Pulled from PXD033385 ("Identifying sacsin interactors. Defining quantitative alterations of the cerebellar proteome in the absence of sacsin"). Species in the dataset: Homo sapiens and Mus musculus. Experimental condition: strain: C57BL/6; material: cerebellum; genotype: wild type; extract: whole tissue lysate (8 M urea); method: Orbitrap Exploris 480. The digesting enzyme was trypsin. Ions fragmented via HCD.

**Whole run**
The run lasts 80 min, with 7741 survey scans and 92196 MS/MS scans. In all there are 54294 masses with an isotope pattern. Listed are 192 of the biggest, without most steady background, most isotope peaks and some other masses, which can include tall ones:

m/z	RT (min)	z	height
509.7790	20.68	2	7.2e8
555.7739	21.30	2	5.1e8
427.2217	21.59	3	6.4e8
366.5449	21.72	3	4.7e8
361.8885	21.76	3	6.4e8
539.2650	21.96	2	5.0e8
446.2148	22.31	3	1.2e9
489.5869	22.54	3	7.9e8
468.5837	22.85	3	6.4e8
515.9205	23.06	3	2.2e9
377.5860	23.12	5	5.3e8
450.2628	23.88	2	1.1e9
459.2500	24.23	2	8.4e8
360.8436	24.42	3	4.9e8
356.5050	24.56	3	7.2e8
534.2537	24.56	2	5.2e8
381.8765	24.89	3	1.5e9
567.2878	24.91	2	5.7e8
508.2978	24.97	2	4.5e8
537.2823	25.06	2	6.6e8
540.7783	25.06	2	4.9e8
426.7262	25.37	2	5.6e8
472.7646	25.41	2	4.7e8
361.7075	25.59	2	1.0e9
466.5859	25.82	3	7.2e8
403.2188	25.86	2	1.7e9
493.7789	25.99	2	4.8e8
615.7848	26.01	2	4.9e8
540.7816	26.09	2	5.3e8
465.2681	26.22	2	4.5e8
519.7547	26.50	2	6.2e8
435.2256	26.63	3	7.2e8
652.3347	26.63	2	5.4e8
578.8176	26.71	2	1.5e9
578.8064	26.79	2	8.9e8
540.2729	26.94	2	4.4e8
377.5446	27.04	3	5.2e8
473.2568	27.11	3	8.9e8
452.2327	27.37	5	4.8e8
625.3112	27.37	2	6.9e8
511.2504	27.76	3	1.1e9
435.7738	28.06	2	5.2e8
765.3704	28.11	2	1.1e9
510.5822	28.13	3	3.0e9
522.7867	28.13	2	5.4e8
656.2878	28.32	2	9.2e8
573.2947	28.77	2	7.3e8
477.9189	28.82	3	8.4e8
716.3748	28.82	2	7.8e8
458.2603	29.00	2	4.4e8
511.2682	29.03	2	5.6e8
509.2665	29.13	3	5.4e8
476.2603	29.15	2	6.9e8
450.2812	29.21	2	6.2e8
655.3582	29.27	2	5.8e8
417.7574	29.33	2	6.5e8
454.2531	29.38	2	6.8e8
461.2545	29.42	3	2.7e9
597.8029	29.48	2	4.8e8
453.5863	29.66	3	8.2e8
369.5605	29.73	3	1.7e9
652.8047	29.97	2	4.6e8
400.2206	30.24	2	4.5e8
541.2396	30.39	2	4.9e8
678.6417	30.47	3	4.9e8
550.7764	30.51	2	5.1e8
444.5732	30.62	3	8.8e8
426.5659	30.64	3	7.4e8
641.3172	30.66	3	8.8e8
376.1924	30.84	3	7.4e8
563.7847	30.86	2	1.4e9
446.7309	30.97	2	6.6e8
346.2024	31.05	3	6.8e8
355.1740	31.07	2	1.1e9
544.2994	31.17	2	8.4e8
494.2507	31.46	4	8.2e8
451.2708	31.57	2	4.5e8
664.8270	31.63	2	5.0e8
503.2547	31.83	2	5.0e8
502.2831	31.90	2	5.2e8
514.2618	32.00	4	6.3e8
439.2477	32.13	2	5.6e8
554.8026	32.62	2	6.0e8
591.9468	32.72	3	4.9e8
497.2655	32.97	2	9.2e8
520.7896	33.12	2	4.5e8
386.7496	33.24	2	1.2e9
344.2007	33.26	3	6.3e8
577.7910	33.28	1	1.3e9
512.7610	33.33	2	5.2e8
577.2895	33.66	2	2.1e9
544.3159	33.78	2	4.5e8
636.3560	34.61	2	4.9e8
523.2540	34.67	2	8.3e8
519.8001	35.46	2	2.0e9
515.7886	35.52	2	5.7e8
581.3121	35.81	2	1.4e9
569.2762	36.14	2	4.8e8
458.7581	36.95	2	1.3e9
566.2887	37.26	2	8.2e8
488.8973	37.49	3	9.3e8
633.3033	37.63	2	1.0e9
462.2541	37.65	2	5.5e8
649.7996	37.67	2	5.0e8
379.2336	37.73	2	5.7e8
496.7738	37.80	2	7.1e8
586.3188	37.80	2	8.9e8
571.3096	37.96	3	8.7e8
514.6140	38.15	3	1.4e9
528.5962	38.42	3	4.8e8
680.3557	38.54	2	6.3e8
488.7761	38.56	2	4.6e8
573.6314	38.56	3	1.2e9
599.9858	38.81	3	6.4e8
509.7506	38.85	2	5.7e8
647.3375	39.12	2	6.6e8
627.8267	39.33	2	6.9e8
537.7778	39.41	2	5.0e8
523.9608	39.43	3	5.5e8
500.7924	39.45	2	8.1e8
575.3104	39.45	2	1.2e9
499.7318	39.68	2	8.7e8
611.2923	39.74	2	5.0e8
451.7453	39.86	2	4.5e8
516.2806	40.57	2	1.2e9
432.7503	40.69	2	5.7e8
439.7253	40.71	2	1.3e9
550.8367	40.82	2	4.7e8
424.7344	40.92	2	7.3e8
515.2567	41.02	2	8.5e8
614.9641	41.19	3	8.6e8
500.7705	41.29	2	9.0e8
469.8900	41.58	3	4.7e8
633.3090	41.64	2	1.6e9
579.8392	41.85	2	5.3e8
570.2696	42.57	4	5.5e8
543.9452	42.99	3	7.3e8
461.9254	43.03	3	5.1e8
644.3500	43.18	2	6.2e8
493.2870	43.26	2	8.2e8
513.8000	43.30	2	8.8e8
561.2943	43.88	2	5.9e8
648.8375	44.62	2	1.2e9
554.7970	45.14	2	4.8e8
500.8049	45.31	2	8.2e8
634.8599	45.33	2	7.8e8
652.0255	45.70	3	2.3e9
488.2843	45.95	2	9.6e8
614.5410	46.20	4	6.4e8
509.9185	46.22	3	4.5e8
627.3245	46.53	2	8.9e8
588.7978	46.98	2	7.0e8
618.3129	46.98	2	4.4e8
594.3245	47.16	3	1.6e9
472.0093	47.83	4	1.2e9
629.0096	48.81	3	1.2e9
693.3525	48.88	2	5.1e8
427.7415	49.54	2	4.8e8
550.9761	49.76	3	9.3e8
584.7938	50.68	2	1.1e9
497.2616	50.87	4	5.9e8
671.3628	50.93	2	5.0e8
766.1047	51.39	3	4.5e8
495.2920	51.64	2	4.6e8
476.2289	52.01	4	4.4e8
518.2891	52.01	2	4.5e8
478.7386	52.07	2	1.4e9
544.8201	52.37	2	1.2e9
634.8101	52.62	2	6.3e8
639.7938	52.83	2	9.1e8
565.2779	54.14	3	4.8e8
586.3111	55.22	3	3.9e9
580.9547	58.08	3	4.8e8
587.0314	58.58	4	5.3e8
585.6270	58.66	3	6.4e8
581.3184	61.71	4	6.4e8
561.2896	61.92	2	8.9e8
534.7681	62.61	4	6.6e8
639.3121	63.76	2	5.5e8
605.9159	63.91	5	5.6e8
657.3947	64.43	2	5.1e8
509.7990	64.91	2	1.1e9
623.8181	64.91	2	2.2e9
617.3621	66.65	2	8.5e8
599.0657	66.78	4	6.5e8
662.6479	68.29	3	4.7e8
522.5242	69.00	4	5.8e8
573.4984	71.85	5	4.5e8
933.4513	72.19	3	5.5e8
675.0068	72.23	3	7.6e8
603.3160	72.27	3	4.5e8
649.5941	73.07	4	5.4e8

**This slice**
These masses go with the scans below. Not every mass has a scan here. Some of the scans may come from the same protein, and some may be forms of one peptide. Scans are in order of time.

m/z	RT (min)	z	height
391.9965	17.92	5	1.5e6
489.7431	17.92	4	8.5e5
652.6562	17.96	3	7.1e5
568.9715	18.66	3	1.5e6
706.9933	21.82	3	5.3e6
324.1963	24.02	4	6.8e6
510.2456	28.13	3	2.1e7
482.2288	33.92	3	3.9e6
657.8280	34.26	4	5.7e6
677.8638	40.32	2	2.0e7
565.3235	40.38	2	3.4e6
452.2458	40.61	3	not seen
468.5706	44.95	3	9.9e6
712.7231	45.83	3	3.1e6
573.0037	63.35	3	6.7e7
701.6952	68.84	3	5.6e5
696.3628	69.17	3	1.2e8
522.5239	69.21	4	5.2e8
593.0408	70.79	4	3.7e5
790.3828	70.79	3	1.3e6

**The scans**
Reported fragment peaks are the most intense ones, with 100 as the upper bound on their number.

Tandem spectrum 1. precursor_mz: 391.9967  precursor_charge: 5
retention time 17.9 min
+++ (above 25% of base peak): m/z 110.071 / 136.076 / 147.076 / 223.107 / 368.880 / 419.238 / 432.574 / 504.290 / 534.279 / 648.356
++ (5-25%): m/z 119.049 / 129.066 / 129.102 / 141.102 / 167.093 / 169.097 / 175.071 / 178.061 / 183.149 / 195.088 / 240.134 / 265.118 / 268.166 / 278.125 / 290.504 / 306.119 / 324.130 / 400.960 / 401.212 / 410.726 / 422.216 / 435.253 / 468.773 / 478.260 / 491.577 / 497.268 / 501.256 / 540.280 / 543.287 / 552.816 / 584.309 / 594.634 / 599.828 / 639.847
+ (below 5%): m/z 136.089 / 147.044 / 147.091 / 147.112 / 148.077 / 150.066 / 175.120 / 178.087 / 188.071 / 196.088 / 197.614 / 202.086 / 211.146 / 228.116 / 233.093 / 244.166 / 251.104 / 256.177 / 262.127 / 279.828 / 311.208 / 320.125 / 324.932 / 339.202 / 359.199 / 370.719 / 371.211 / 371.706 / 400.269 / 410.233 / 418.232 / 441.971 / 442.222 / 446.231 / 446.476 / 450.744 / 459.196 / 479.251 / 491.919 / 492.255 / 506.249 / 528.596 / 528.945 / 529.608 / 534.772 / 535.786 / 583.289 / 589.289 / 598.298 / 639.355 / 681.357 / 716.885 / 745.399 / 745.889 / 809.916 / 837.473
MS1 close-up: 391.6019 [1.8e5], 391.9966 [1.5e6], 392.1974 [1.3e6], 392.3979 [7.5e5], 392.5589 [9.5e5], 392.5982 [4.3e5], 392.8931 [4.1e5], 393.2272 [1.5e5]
Peaks accounted for:
110.071  immonium H
129.102  y1-18
136.076  immonium Y
147.076  a2
147.112  y1
167.093  internal GH-28
175.071  b2
183.149  internal PL-28
195.088  internal GH
211.146  internal PL
223.107  internal SY-28
233.093  internal SY-18
244.166  y2
251.104  internal SY
290.504  y7^3+
306.119  internal EGH-18
320.125  b3-18
324.130  internal EGH
410.233  y4-18
432.574  y11^3+
435.253  y7^2+
478.260  y12^3+
497.268  y13^3+
534.279  y9-18^2+
534.772  y9-17^2+
540.280  y14^3+
543.287  y9^2+
594.634  y15^3+
599.828  y10^2+
639.355  y11-18^2+
639.847  y11-17^2+
648.356  y11^2+
716.885  y12^2+
745.399  y13^2+
809.916  y14^2+
Plausible peptides:
#1 SSYEGHPLSEERRPSPK [near certain, 99%]

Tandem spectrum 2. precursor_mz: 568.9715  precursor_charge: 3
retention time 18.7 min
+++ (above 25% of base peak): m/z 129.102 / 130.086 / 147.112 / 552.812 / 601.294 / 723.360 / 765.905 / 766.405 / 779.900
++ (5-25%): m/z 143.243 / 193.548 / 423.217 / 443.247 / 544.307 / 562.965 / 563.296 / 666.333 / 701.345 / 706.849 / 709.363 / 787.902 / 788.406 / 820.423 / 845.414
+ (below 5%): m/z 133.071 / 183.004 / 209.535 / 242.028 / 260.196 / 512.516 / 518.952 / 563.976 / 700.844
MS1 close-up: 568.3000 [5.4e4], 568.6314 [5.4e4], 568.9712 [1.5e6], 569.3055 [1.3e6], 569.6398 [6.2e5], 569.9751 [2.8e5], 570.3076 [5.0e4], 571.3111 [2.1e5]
Peaks accounted for:
129.102  y1-18
130.086  y1-17
147.112  y1
260.196  y2
443.247  b7^2+
544.307  y9-17^2+
552.812  y9^2+
562.965  parent-18^3+
563.296  parent-17^3+
601.294  b5
666.333  b11^2+
723.360  y6
779.900  b13^2+
787.902  y13-17^2+
788.406  y13-17^2+ isotope
820.423  y7
Plausible peptides:
#1 ISERDKRPEGYNLK [very likely, 90%]

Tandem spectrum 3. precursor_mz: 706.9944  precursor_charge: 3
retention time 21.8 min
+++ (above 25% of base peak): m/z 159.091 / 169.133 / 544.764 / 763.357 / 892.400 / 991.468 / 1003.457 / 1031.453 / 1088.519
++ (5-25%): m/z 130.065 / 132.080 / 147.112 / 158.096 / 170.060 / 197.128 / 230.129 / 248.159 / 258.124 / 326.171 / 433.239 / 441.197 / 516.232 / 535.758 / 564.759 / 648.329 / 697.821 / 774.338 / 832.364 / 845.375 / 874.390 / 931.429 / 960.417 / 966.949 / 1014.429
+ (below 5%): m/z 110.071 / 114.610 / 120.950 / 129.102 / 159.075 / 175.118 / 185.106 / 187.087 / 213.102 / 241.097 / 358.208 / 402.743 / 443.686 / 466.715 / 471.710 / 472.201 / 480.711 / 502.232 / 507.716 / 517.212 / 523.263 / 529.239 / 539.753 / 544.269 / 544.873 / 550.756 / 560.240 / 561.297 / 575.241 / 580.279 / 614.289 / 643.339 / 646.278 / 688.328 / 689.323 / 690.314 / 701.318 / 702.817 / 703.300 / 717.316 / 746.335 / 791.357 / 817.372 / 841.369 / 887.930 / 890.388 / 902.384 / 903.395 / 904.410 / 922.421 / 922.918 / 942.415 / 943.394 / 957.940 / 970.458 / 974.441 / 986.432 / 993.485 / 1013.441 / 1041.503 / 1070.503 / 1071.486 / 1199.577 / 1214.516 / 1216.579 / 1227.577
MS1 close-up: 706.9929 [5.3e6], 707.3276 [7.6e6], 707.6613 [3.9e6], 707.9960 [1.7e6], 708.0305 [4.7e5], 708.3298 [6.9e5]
Peaks accounted for:
129.102  y1-18
147.112  y1
159.075  internal AS
159.091  immonium W
169.133  internal PV-28
197.128  internal PV
230.129  a2
248.159  y2
258.124  b2
326.171  internal PVE
358.208  y3-18
433.239  y4
441.197  internal PVED
443.686  b8-17^2+
471.710  b9-18^2+
472.201  b9-17^2+
480.711  b9^2+
507.716  b10-17^2+
516.232  b10^2+
535.758  y10-18^2+
544.269  y5-17
544.764  y10^2+
561.297  y5
564.759  b11^2+
580.279  y11^2+
614.289  b12^2+
648.329  y6
701.318  parent-17^3+
746.335  y7-17
763.357  y7
832.364  b7
874.390  y8-18
892.400  y8
903.395  b8
922.421  y18-18^2+
922.918  y18-17^2+
931.429  y18^2+
942.415  b9-18
943.394  b9-17
957.940  y19-18^2+
960.417  b9
966.949  y19^2+
974.441  y9-17
991.468  y9
1003.457  a10
1013.441  b10-18
1014.429  b10-17
1031.453  b10
1070.503  y10-18
1071.486  y10-17
1088.519  y10
1199.577  a12
1216.579  y12
1227.577  b12
Plausible peptides:
#1 WASSREDAGAPVEDSQGQTK [near certain, 99%]

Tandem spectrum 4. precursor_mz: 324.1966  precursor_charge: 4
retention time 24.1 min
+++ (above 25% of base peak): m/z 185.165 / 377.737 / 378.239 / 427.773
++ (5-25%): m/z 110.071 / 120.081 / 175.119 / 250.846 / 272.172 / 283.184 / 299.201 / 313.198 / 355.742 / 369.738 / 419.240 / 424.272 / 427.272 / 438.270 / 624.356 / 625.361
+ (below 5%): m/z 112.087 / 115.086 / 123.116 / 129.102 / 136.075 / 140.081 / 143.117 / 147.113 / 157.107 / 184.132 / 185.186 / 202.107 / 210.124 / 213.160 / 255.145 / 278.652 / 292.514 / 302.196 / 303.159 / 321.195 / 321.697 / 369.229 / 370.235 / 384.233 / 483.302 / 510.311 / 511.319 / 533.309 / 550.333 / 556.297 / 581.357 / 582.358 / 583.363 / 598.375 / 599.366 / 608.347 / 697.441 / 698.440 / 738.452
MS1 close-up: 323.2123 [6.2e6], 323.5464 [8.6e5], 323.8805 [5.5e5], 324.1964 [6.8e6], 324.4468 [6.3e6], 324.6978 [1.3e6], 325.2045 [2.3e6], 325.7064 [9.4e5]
Peaks accounted for:
110.071  immonium H
112.087  immonium R-17
120.081  immonium F
157.107  b2^2+
175.119  y1
210.124  y3^2+
255.145  y2-17
272.172  y2
278.652  y4^2+
292.514  b7^3+
313.198  b5^2+
369.738  b6^2+
419.240  y3
438.270  b7^2+
556.297  y4
Plausible peptides:
#1 RRLAQIHFPR [near certain, 99%]

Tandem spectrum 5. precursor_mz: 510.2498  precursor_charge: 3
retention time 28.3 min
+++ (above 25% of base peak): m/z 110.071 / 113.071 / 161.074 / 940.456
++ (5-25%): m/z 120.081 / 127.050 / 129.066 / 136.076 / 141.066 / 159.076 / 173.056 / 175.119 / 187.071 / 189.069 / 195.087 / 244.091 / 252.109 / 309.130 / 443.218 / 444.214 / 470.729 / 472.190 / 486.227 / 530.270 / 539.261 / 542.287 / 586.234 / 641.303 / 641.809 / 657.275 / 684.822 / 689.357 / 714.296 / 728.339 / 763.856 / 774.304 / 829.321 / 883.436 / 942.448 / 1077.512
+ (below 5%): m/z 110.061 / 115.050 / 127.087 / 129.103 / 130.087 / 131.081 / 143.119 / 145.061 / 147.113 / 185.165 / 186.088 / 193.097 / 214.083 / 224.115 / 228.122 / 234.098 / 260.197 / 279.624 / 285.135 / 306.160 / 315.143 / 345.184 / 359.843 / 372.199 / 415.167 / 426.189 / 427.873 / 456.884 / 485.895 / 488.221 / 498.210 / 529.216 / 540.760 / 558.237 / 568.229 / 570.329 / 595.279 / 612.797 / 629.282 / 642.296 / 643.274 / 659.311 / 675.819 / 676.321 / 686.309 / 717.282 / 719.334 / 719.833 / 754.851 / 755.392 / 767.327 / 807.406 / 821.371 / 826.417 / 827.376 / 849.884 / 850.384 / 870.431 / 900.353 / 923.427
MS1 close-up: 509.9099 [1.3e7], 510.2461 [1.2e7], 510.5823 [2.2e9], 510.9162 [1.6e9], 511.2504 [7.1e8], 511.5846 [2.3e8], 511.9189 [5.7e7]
Peaks accounted for:
120.081  immonium F
129.103  y1-18
130.087  y1-17
136.076  immonium Y
147.113  y1
228.122  b4-18^2+
260.197  y2
372.199  b3
530.270  b5
570.329  y4
641.303  b6-18
659.311  b6
870.431  y7
Plausible peptides:
#1 RTNTGEDGQYFLK [very likely, 90%]

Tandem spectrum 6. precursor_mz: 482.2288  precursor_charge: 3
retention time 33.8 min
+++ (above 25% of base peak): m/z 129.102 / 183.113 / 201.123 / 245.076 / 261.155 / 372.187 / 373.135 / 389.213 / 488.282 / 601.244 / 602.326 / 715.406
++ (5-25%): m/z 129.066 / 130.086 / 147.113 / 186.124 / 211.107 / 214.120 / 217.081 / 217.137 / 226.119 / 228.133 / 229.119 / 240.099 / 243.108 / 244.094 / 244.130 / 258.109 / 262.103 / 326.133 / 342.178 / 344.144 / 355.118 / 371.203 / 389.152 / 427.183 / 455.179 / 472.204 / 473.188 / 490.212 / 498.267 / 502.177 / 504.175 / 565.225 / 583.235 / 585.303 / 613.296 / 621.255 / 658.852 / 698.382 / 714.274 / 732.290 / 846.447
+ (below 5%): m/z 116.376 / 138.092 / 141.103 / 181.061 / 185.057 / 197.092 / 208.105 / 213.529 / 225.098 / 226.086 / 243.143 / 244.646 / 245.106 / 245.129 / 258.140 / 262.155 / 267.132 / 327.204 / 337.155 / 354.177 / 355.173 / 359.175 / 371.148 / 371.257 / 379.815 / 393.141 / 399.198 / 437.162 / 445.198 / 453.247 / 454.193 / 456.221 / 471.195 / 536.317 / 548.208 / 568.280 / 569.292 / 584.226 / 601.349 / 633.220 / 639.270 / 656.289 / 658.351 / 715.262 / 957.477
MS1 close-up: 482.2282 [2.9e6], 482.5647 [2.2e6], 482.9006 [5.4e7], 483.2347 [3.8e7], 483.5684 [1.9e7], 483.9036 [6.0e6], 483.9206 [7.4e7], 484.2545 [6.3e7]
Peaks accounted for: no assignments
Plausible peptides: unidentified

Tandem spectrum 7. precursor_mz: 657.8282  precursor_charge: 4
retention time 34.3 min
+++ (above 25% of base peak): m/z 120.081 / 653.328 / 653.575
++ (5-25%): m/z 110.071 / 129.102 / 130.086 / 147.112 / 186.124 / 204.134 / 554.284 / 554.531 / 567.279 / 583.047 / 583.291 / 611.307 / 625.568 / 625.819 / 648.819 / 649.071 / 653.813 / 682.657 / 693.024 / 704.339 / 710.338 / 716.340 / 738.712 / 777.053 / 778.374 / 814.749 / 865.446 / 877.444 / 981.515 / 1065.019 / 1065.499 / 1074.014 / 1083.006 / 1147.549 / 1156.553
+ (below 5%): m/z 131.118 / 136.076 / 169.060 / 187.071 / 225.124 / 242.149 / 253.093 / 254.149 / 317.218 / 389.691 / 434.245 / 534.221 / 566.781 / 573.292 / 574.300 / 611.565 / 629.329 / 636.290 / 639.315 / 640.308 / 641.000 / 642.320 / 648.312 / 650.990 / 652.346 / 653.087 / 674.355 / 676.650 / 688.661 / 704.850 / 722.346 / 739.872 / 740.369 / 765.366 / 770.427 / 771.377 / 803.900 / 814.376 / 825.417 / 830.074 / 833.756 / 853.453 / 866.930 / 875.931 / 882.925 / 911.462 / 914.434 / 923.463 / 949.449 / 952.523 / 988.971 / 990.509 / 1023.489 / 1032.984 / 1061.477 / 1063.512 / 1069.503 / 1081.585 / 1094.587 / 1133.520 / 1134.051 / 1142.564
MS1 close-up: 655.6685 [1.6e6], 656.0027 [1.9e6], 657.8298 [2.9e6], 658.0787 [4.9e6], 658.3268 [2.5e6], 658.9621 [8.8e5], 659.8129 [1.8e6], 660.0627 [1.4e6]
Peaks accounted for:
110.071  immonium H
120.081  immonium F
129.102  y1-18
130.086  y1-17
147.112  y1
169.060  b2-18
186.124  y2-18
187.071  b2
204.134  y2
253.093  internal DH
317.218  y3
534.221  b5-18
566.781  b11-18^2+
567.279  b11-17^2+
573.292  b17^3+
583.047  y22^4+
611.307  b12^2+
625.568  y24^4+
625.819  y24^4+ isotope
641.000  y18^3+
653.328  parent-18^4+
653.575  parent-17^4+
688.661  b20^3+
693.024  y20^3+
722.346  b21^3+
738.712  y21^3+
739.872  y14^2+
740.369  y14^2+ isotope
771.377  b22^3+
777.053  y22^3+
803.900  y15^2+
814.749  y23^3+
833.756  y24^3+
882.925  y17^2+
911.462  y8
914.434  b18-18^2+
923.463  b18^2+
988.971  b19^2+
1023.489  b20-18^2+
1065.499  y10-18
1074.014  b21-18^2+
1083.006  b21^2+
1133.520  b11-17
1147.549  b22-18^2+
1156.553  b22^2+
Plausible peptides:
#1 EGIDHGVRGTQAPARGDQMSTFLGK [near certain, 99%]

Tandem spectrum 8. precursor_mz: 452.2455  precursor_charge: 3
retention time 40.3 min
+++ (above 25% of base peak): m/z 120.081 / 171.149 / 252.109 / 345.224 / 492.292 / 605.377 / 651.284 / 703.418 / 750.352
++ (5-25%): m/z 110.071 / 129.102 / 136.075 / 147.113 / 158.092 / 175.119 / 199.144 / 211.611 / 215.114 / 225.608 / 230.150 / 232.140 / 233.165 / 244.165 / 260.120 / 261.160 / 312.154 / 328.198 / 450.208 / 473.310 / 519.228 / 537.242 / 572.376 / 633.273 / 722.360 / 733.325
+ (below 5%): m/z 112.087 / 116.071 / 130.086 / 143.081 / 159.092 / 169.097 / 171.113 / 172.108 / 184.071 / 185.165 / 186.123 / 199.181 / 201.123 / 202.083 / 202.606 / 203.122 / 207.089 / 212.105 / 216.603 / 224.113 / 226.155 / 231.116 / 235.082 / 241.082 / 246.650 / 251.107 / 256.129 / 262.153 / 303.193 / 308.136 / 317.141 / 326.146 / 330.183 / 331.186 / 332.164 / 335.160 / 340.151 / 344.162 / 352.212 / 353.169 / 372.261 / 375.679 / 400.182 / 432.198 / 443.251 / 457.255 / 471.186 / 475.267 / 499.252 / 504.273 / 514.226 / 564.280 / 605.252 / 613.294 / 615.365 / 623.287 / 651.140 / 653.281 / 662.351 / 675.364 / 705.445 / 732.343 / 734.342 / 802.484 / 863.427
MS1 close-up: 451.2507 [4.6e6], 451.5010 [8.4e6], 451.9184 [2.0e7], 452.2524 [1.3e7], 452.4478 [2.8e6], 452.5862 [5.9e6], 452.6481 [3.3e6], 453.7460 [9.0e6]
Peaks accounted for:
110.071  immonium H
112.087  immonium R-17
120.081  immonium F
158.092  y1-17
171.113  internal LG
175.119  y1
184.071  internal SN-18
202.083  internal SN
215.114  y2-17
216.603  b4-18^2+
224.113  a2
225.608  b4^2+
232.140  y2
233.165  internal LF-28
235.082  b2-17
246.650  y4^2+
252.109  b2
260.120  b5-18^2+
261.160  internal LF
303.193  y5^2+
317.141  b6-18^2+
326.146  b6^2+
328.198  y3-17
345.224  y3
375.679  b7^2+
400.182  internal NPTS
432.198  b4-18
450.208  b4
473.310  internal VLFL
475.267  y4-17
492.292  y4
499.252  internal PTSNV
519.228  b5-18
537.242  b5
605.377  y5
623.287  a6
633.273  b6-18
651.284  b6
722.360  a7
732.343  b7-18
733.325  b7-17
750.352  b7
Plausible peptides:
#1 HNPTSNVLFLGR [near certain, 99%]

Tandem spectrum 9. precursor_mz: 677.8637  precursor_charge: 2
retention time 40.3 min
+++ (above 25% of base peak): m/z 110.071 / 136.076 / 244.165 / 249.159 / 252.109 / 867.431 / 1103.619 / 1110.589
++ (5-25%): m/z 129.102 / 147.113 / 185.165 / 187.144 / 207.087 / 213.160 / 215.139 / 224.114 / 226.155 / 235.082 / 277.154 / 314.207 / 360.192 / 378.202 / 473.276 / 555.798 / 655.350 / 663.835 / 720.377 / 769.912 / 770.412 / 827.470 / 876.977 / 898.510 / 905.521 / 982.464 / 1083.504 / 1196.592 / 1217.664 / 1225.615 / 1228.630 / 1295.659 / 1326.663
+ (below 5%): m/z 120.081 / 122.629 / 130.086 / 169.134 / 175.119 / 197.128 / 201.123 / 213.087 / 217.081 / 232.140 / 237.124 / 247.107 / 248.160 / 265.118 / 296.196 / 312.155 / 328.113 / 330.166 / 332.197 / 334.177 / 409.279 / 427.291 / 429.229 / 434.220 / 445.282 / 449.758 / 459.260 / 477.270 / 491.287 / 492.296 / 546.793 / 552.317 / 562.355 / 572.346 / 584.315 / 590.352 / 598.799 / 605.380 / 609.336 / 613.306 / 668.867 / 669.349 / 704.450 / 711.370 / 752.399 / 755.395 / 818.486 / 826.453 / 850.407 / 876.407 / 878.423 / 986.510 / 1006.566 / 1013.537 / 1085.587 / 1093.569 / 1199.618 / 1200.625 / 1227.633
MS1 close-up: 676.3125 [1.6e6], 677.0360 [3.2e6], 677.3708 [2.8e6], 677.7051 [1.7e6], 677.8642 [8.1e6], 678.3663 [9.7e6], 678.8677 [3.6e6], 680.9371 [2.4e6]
The same neutral mass as scan 8, at another charge and at about the same time. The peaks in common include scan 8's b2, y1, y2, y4 and y5.
Peaks accounted for:
110.071  immonium H
120.081  immonium F
175.119  y1
224.114  a2
232.140  y2
235.082  b2-17
252.109  b2
492.296  y4
552.317  y10^2+
605.380  y5
609.336  y11^2+
668.867  parent-18^2+
669.349  parent-17^2+
704.450  y6
818.486  y7
905.521  y8
1006.566  y9
1103.619  y10
1200.625  y11-17
1217.664  y11
Plausible peptides:
#1 HNPTSNVLFLGR [near certain, 99%]
Probable second peptide in the scan: LYTLVLTDPDAPSRKDPK, charge 3, m/z 677.04; its peaks: y1 147.113, y2 244.165, b2 277.154, b3 378.202, b4 491.287, b5 590.352, y7 827.470, y8 898.510, y9 1013.537, y10 1110.589, y11 1225.615, y12 1326.663

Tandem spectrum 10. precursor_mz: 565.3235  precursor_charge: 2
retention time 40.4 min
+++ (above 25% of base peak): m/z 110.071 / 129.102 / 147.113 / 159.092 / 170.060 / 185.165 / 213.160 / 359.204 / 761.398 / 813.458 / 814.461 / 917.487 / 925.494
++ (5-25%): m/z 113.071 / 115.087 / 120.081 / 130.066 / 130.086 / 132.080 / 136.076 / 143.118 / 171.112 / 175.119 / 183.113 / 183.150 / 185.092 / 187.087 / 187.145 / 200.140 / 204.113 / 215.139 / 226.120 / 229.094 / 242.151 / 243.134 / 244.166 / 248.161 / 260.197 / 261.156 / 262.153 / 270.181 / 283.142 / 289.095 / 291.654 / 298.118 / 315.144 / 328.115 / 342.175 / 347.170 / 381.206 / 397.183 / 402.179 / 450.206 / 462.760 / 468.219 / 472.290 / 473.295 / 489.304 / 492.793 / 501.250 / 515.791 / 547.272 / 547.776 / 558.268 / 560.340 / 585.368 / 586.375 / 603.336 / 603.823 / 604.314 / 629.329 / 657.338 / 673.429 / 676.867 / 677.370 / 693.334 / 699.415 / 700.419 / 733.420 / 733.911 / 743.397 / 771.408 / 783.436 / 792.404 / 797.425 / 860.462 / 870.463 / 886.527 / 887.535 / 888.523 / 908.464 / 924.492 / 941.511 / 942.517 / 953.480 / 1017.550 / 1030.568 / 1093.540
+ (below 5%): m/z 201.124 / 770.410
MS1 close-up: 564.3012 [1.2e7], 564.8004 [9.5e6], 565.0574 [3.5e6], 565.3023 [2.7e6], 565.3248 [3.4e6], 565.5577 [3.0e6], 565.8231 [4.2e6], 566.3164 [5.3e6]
Peaks accounted for:
129.102  y1-18
130.086  y1-17
147.113  y1
185.165  a2
213.160  b2
261.156  y2
270.181  b3
381.206  y6^2+
402.179  internal C(cam)QL
501.250  internal VC(cam)QL
515.791  y9^2+
657.338  b6
761.398  y6
860.462  y7
917.487  y8
1030.568  y9
Plausible peptides:
#1 VIGVC(cam)QLVNK [near certain, 99%]
Probable second peptide in the scan: WQNNLLPSR, charge 2, m/z 564.30; its peaks: y1 175.119, y2 262.153, b2 315.144, y3 359.204, y4 472.290, y5 585.368, y6 699.415, y7 813.458, y8 941.511, b8 953.480

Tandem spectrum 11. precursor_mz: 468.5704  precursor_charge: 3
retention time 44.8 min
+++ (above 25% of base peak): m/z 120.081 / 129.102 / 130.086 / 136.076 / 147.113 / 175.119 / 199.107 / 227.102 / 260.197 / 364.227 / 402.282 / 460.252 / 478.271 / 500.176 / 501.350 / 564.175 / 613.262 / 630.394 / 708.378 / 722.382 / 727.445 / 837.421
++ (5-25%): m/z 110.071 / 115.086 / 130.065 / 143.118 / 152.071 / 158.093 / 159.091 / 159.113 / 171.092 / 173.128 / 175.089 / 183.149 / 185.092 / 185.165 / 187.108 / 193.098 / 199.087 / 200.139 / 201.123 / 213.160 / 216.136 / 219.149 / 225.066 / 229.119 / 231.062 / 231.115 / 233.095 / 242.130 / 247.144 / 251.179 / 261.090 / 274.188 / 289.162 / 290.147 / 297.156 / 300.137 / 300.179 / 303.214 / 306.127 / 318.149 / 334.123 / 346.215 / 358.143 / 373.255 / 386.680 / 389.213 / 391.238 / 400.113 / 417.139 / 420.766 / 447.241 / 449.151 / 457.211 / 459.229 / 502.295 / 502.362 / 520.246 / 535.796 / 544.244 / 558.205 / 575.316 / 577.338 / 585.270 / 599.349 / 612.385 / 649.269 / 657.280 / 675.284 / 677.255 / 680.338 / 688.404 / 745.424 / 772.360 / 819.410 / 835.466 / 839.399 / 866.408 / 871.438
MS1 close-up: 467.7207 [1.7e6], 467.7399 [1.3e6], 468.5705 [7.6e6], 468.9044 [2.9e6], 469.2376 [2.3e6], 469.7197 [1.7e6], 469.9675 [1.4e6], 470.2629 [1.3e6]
Peaks accounted for:
129.102  y1-18
130.086  y1-17
147.113  y1
159.091  immonium W
251.179  y4^2+
303.214  y2
306.127  a2
334.123  b2
364.227  y6^2+
402.282  y3
417.139  internal WDD
420.766  y7^2+
447.241  parent-64^3+
449.151  b3
500.176  b4-64
501.350  y4
535.796  y9^2+
564.175  b4
612.385  y5-18
613.262  b5-64
630.394  y5
649.269  a5
677.255  b5
727.445  y6
Plausible peptides:
#1 M(ox)WDDLPEVVRK [near certain, 99%]

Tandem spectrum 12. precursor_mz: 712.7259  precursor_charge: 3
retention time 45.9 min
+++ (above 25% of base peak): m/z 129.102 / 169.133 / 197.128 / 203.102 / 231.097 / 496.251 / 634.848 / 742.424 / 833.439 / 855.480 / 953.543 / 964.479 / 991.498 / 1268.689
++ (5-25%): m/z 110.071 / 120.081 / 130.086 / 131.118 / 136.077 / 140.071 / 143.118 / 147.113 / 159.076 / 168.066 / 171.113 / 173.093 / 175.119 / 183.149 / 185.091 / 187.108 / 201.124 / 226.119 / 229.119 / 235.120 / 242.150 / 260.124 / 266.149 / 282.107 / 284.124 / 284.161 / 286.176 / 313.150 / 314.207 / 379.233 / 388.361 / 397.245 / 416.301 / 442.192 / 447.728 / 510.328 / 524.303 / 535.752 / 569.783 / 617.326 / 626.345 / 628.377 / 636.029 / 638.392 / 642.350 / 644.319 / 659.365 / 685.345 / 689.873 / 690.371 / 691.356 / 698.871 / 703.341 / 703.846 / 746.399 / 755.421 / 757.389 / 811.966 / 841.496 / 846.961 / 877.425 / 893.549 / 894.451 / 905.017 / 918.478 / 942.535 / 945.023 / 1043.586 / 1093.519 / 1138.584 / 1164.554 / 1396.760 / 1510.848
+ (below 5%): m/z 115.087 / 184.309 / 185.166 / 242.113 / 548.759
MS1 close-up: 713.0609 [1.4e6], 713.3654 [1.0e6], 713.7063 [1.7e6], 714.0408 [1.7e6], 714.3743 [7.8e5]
Peaks accounted for:
129.102  y1-18
130.086  y1-17
147.113  y1
169.133  internal PV-28
187.108  internal VS
197.128  internal PV
201.124  internal SI
203.102  a2
226.119  internal QP
231.097  b2
242.150  internal LQ
266.149  internal PVS-18
284.161  internal PVS
314.207  internal SIL
397.245  internal PVSI
416.301  y3
510.328  internal PVSIL
626.345  y11-17^2+
628.377  y5
634.848  y11^2+
636.029  y17^3+
638.392  internal PVSILQ
689.873  y12-18^2+
690.371  y12-17^2+
698.871  y12^2+
742.424  y6
755.421  y13^2+
811.966  y14^2+
841.496  y7
846.961  y15-17^2+
855.480  y15^2+
905.017  y16^2+
942.535  y8
945.023  y17-17^2+
953.543  y17^2+
1043.586  y9
1268.689  y11
1396.760  y12
Plausible peptides:
#1 TEPVSILQPQTTVNPDRIK [near certain, 99%]

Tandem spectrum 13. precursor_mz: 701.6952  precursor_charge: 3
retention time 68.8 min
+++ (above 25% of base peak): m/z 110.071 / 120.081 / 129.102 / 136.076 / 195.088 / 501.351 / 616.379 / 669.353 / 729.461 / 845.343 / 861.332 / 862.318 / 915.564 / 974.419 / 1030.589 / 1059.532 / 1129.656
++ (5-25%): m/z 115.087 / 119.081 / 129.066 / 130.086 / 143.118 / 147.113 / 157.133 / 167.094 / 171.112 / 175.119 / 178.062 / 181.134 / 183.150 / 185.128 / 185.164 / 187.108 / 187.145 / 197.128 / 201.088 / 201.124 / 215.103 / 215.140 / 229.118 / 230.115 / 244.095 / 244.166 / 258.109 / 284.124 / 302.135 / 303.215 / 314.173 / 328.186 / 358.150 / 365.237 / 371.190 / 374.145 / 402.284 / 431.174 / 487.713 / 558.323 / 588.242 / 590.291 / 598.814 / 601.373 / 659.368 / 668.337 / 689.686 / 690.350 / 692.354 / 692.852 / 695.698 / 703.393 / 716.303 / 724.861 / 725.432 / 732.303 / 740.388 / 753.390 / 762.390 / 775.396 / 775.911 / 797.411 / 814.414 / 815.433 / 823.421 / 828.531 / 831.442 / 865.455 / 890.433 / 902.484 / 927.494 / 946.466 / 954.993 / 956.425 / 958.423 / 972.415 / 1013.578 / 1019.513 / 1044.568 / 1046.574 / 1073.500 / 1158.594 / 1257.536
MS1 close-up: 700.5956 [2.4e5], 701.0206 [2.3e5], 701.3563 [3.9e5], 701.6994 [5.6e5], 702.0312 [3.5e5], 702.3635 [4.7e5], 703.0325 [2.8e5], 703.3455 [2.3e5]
Peaks accounted for: no assignments
Plausible peptides: no confident match

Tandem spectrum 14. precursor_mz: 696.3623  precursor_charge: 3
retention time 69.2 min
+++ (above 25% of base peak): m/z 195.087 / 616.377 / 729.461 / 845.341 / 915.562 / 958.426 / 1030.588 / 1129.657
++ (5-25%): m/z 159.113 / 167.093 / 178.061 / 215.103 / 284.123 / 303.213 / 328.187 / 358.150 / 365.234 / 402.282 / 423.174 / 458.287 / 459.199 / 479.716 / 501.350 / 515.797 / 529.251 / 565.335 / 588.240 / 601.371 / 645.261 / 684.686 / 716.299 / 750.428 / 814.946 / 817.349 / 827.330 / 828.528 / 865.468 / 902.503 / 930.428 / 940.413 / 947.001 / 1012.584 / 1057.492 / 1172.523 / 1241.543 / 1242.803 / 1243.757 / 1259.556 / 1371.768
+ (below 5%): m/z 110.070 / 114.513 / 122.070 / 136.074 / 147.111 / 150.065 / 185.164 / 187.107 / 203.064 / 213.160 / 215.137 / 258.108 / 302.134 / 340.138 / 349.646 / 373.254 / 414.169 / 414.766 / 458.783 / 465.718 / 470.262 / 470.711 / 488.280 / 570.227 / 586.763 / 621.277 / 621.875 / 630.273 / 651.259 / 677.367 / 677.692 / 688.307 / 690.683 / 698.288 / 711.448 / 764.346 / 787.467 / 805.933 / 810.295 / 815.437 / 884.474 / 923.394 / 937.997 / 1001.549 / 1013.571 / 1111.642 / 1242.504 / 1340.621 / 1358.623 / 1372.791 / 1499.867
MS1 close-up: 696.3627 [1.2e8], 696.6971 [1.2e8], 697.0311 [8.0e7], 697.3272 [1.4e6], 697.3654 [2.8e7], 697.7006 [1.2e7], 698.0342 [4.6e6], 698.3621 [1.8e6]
Peaks accounted for:
110.070  immonium H
136.074  immonium Y
147.111  y1
159.113  internal SV-28
167.093  a2
185.164  internal LV-28
187.107  internal SV
195.087  b2
203.064  internal DS
213.160  internal LV
215.103  internal VD
258.108  internal EGA
284.123  internal VDS-18
302.134  internal VDS
303.213  y2
328.187  internal LVD
340.138  b3-18
349.646  b7-18^2+
358.150  b3
365.234  y6^2+
402.282  y3
414.169  b8-18^2+
414.766  y7^2+
423.174  b8^2+
458.287  y8^2+
459.199  b4
470.711  b9-18^2+
479.716  b9^2+
501.350  y4
515.797  y9^2+
529.251  b10^2+
565.335  y10^2+
570.227  b5-18
586.763  b11^2+
588.240  b5
616.377  y5
621.277  b12-18^2+
621.875  y11^2+
630.273  b12^2+
645.261  b6
688.307  a7
690.683  parent-17^3+
698.288  b7-18
711.448  y6-18
716.299  b7
729.461  y6
750.428  y14^2+
805.933  y15-18^2+
814.946  y15^2+
817.349  a8
827.330  b8-18
828.528  y7
845.341  b8
865.468  y16^2+
915.562  y8
930.428  a9
937.997  y17-18^2+
940.413  b9-18
947.001  y17^2+
958.426  b9
1012.584  y9-18
1030.588  y9
1057.492  b10
1111.642  y10-18
1129.657  y10
1172.523  b11
1241.543  b12-18
1259.556  b12
1340.621  b13-18
1358.623  b13
Plausible peptides:
#1 GHYTEGAELVDSVLDVVRK [near certain, 99%]

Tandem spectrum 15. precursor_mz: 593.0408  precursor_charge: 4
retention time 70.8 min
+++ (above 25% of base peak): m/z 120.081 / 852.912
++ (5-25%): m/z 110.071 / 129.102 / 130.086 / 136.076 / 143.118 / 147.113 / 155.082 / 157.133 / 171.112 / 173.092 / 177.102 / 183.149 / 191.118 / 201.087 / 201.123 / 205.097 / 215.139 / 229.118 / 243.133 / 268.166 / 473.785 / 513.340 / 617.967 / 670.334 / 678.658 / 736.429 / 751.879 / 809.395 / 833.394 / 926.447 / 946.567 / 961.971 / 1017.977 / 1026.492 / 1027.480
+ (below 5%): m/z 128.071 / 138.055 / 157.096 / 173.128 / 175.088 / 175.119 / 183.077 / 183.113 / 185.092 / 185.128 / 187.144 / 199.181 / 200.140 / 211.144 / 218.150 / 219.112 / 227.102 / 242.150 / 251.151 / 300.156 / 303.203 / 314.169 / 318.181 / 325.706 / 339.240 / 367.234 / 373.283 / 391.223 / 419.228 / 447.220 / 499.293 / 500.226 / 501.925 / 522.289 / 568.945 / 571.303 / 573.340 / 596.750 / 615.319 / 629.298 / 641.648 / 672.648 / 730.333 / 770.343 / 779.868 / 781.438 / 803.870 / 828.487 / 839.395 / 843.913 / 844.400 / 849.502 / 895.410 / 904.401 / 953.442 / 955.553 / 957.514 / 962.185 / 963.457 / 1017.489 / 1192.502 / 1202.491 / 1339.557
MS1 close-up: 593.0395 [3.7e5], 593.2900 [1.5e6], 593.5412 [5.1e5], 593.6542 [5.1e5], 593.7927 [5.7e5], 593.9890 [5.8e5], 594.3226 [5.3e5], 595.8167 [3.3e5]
Peaks accounted for:
110.071  immonium H
120.081  immonium F
129.102  y1-18
130.086  y1-17
136.076  immonium Y
143.118  internal GI-28
147.113  y1
157.096  internal GV
171.112  internal GI
173.092  internal EA-28
177.102  a2
183.077  internal EA-18
183.149  internal PL-28
191.118  internal AF-28
201.087  internal EA
205.097  b2
211.144  internal PL
215.139  internal IE-28
219.112  internal AF
243.133  internal IE
268.166  internal PLG
300.156  internal GIE
303.203  y3
314.169  internal IEA
318.181  b3
325.706  y6^2+
367.234  internal PLGV
391.223  y7^2+
419.228  a4
447.220  b4
513.340  y5
568.945  y14^3+
615.319  y10^2+
617.967  y15^3+
641.648  y16^3+
730.333  b12^2+
751.879  y12^2+
781.438  y7
809.395  y13^2+
843.913  y14-18^2+
844.400  y14-17^2+
852.912  y14^2+
926.447  y15^2+
953.442  y16-17^2+
961.971  y16^2+
1017.489  y17-18^2+
1017.977  y17-17^2+
1026.492  y17^2+
Plausible peptides:
#1 FGIEAFSDC(cam)LRYEMHPLGVK [near certain, 99%]

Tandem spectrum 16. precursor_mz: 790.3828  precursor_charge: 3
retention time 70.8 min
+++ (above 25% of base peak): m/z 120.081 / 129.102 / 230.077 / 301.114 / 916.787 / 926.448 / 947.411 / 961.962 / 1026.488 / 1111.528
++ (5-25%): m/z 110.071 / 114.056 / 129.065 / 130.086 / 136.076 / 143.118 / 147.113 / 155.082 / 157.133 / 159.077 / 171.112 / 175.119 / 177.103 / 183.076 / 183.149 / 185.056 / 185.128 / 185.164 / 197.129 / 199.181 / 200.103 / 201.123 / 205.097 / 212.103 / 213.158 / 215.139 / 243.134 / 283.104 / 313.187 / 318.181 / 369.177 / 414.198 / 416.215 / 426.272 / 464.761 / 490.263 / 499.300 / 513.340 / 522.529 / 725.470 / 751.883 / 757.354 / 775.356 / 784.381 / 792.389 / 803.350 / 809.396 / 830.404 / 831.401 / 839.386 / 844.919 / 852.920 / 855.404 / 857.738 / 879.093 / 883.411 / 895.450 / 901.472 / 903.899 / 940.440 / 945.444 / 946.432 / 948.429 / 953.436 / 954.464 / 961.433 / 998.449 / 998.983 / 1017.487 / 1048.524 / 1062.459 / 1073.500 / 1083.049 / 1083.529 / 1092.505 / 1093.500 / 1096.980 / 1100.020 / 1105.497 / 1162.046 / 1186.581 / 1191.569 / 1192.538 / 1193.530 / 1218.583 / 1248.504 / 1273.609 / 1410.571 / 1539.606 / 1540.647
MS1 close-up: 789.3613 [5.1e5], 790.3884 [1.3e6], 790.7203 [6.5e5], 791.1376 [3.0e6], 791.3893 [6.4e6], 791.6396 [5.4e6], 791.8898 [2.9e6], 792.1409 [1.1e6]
Same neutral mass as scan 15, in a different charge state and at about the same time. Recurring here: that scan's y1, y5, y12^2+, y13^2+, y14^2+, y15^2+, y16^2+ and y17^2+.
Peaks accounted for:
110.071  immonium H
120.081  immonium F
129.102  y1-18
130.086  y1-17
136.076  immonium Y
147.113  y1
177.103  a2
205.097  b2
318.181  b3
513.340  y5
751.883  y12^2+
784.381  parent-18^3+
809.396  y13^2+
852.920  y14^2+
926.448  y15^2+
961.962  y16^2+
1017.487  y17-18^2+
1026.488  y17^2+
1111.528  y19^2+
Plausible peptides:
#1 FGIEAFSDC(cam)LRYEMHPLGVK [near certain, 99%]
Probable second peptide in the scan: DNALLAQLIQDKLDAYKADDPTM(ox)GEGPDK, charge 4, m/z 791.14; its peaks: b2 230.077, b3 301.114, b4 414.198, y4 416.215, y9 947.411, y12 1248.504

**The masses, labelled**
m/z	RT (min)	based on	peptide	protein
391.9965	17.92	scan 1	SSYEGHPLSEERRPSPK	Chgb
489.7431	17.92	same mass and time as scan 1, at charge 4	SSYEGHPLSEERRPSPK	Chgb
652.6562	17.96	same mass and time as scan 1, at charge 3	SSYEGHPLSEERRPSPK	Chgb
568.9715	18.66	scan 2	ISERDKRPEGYNLK	Ppp2r2a
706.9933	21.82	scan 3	WASSREDAGAPVEDSQGQTK	Chgb
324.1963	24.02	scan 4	RRLAQIHFPR	Serpina1c (or a close relative)
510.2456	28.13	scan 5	RTNTGEDGQYFLK	Nova1
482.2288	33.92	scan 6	not assigned	-
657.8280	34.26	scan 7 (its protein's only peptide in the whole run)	EGIDHGVRGTQAPARGDQMSTFLGK	Slc25a25 (rests on one peptide)
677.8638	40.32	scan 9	HNPTSNVLFLGR	Serpinb1a
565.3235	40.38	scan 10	VIGVC(cam)QLVNK	Pde5a
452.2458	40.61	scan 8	HNPTSNVLFLGR	Serpinb1a
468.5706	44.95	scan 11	M(ox)WDDLPEVVRK	Bdh1
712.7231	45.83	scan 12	TEPVSILQPQTTVNPDRIK	Nova1
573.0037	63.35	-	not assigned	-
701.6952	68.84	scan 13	not assigned	-
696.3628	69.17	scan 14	GHYTEGAELVDSVLDVVRK	Tubb4b (or a close relative)
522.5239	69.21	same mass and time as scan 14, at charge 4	GHYTEGAELVDSVLDVVRK	Tubb4b (or a close relative)
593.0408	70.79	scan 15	FGIEAFSDC(cam)LRYEMHPLGVK	Bdh1
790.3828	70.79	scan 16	FGIEAFSDC(cam)LRYEMHPLGVK	Bdh1

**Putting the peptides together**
- Scans 1 and 3: 2 peptides of Secretogranin-1 (Chgb, P16014). These scans cover residues 97-116 and 300-316 of its 677 residues.
- Scans 5 and 12: 2 peptides of RNA-binding protein Nova-1 (Nova1, Q9JKN6). These scans cover residues 41-53 and 130-148 of its 507 residues.
- Scans 11, 15 and 16: 2 peptides of D-beta-hydroxybutyrate dehydrogenase, mitochondrial (Bdh1, Q80XN0). These scans cover residues 213-232 and 260-270 of its 343 residues.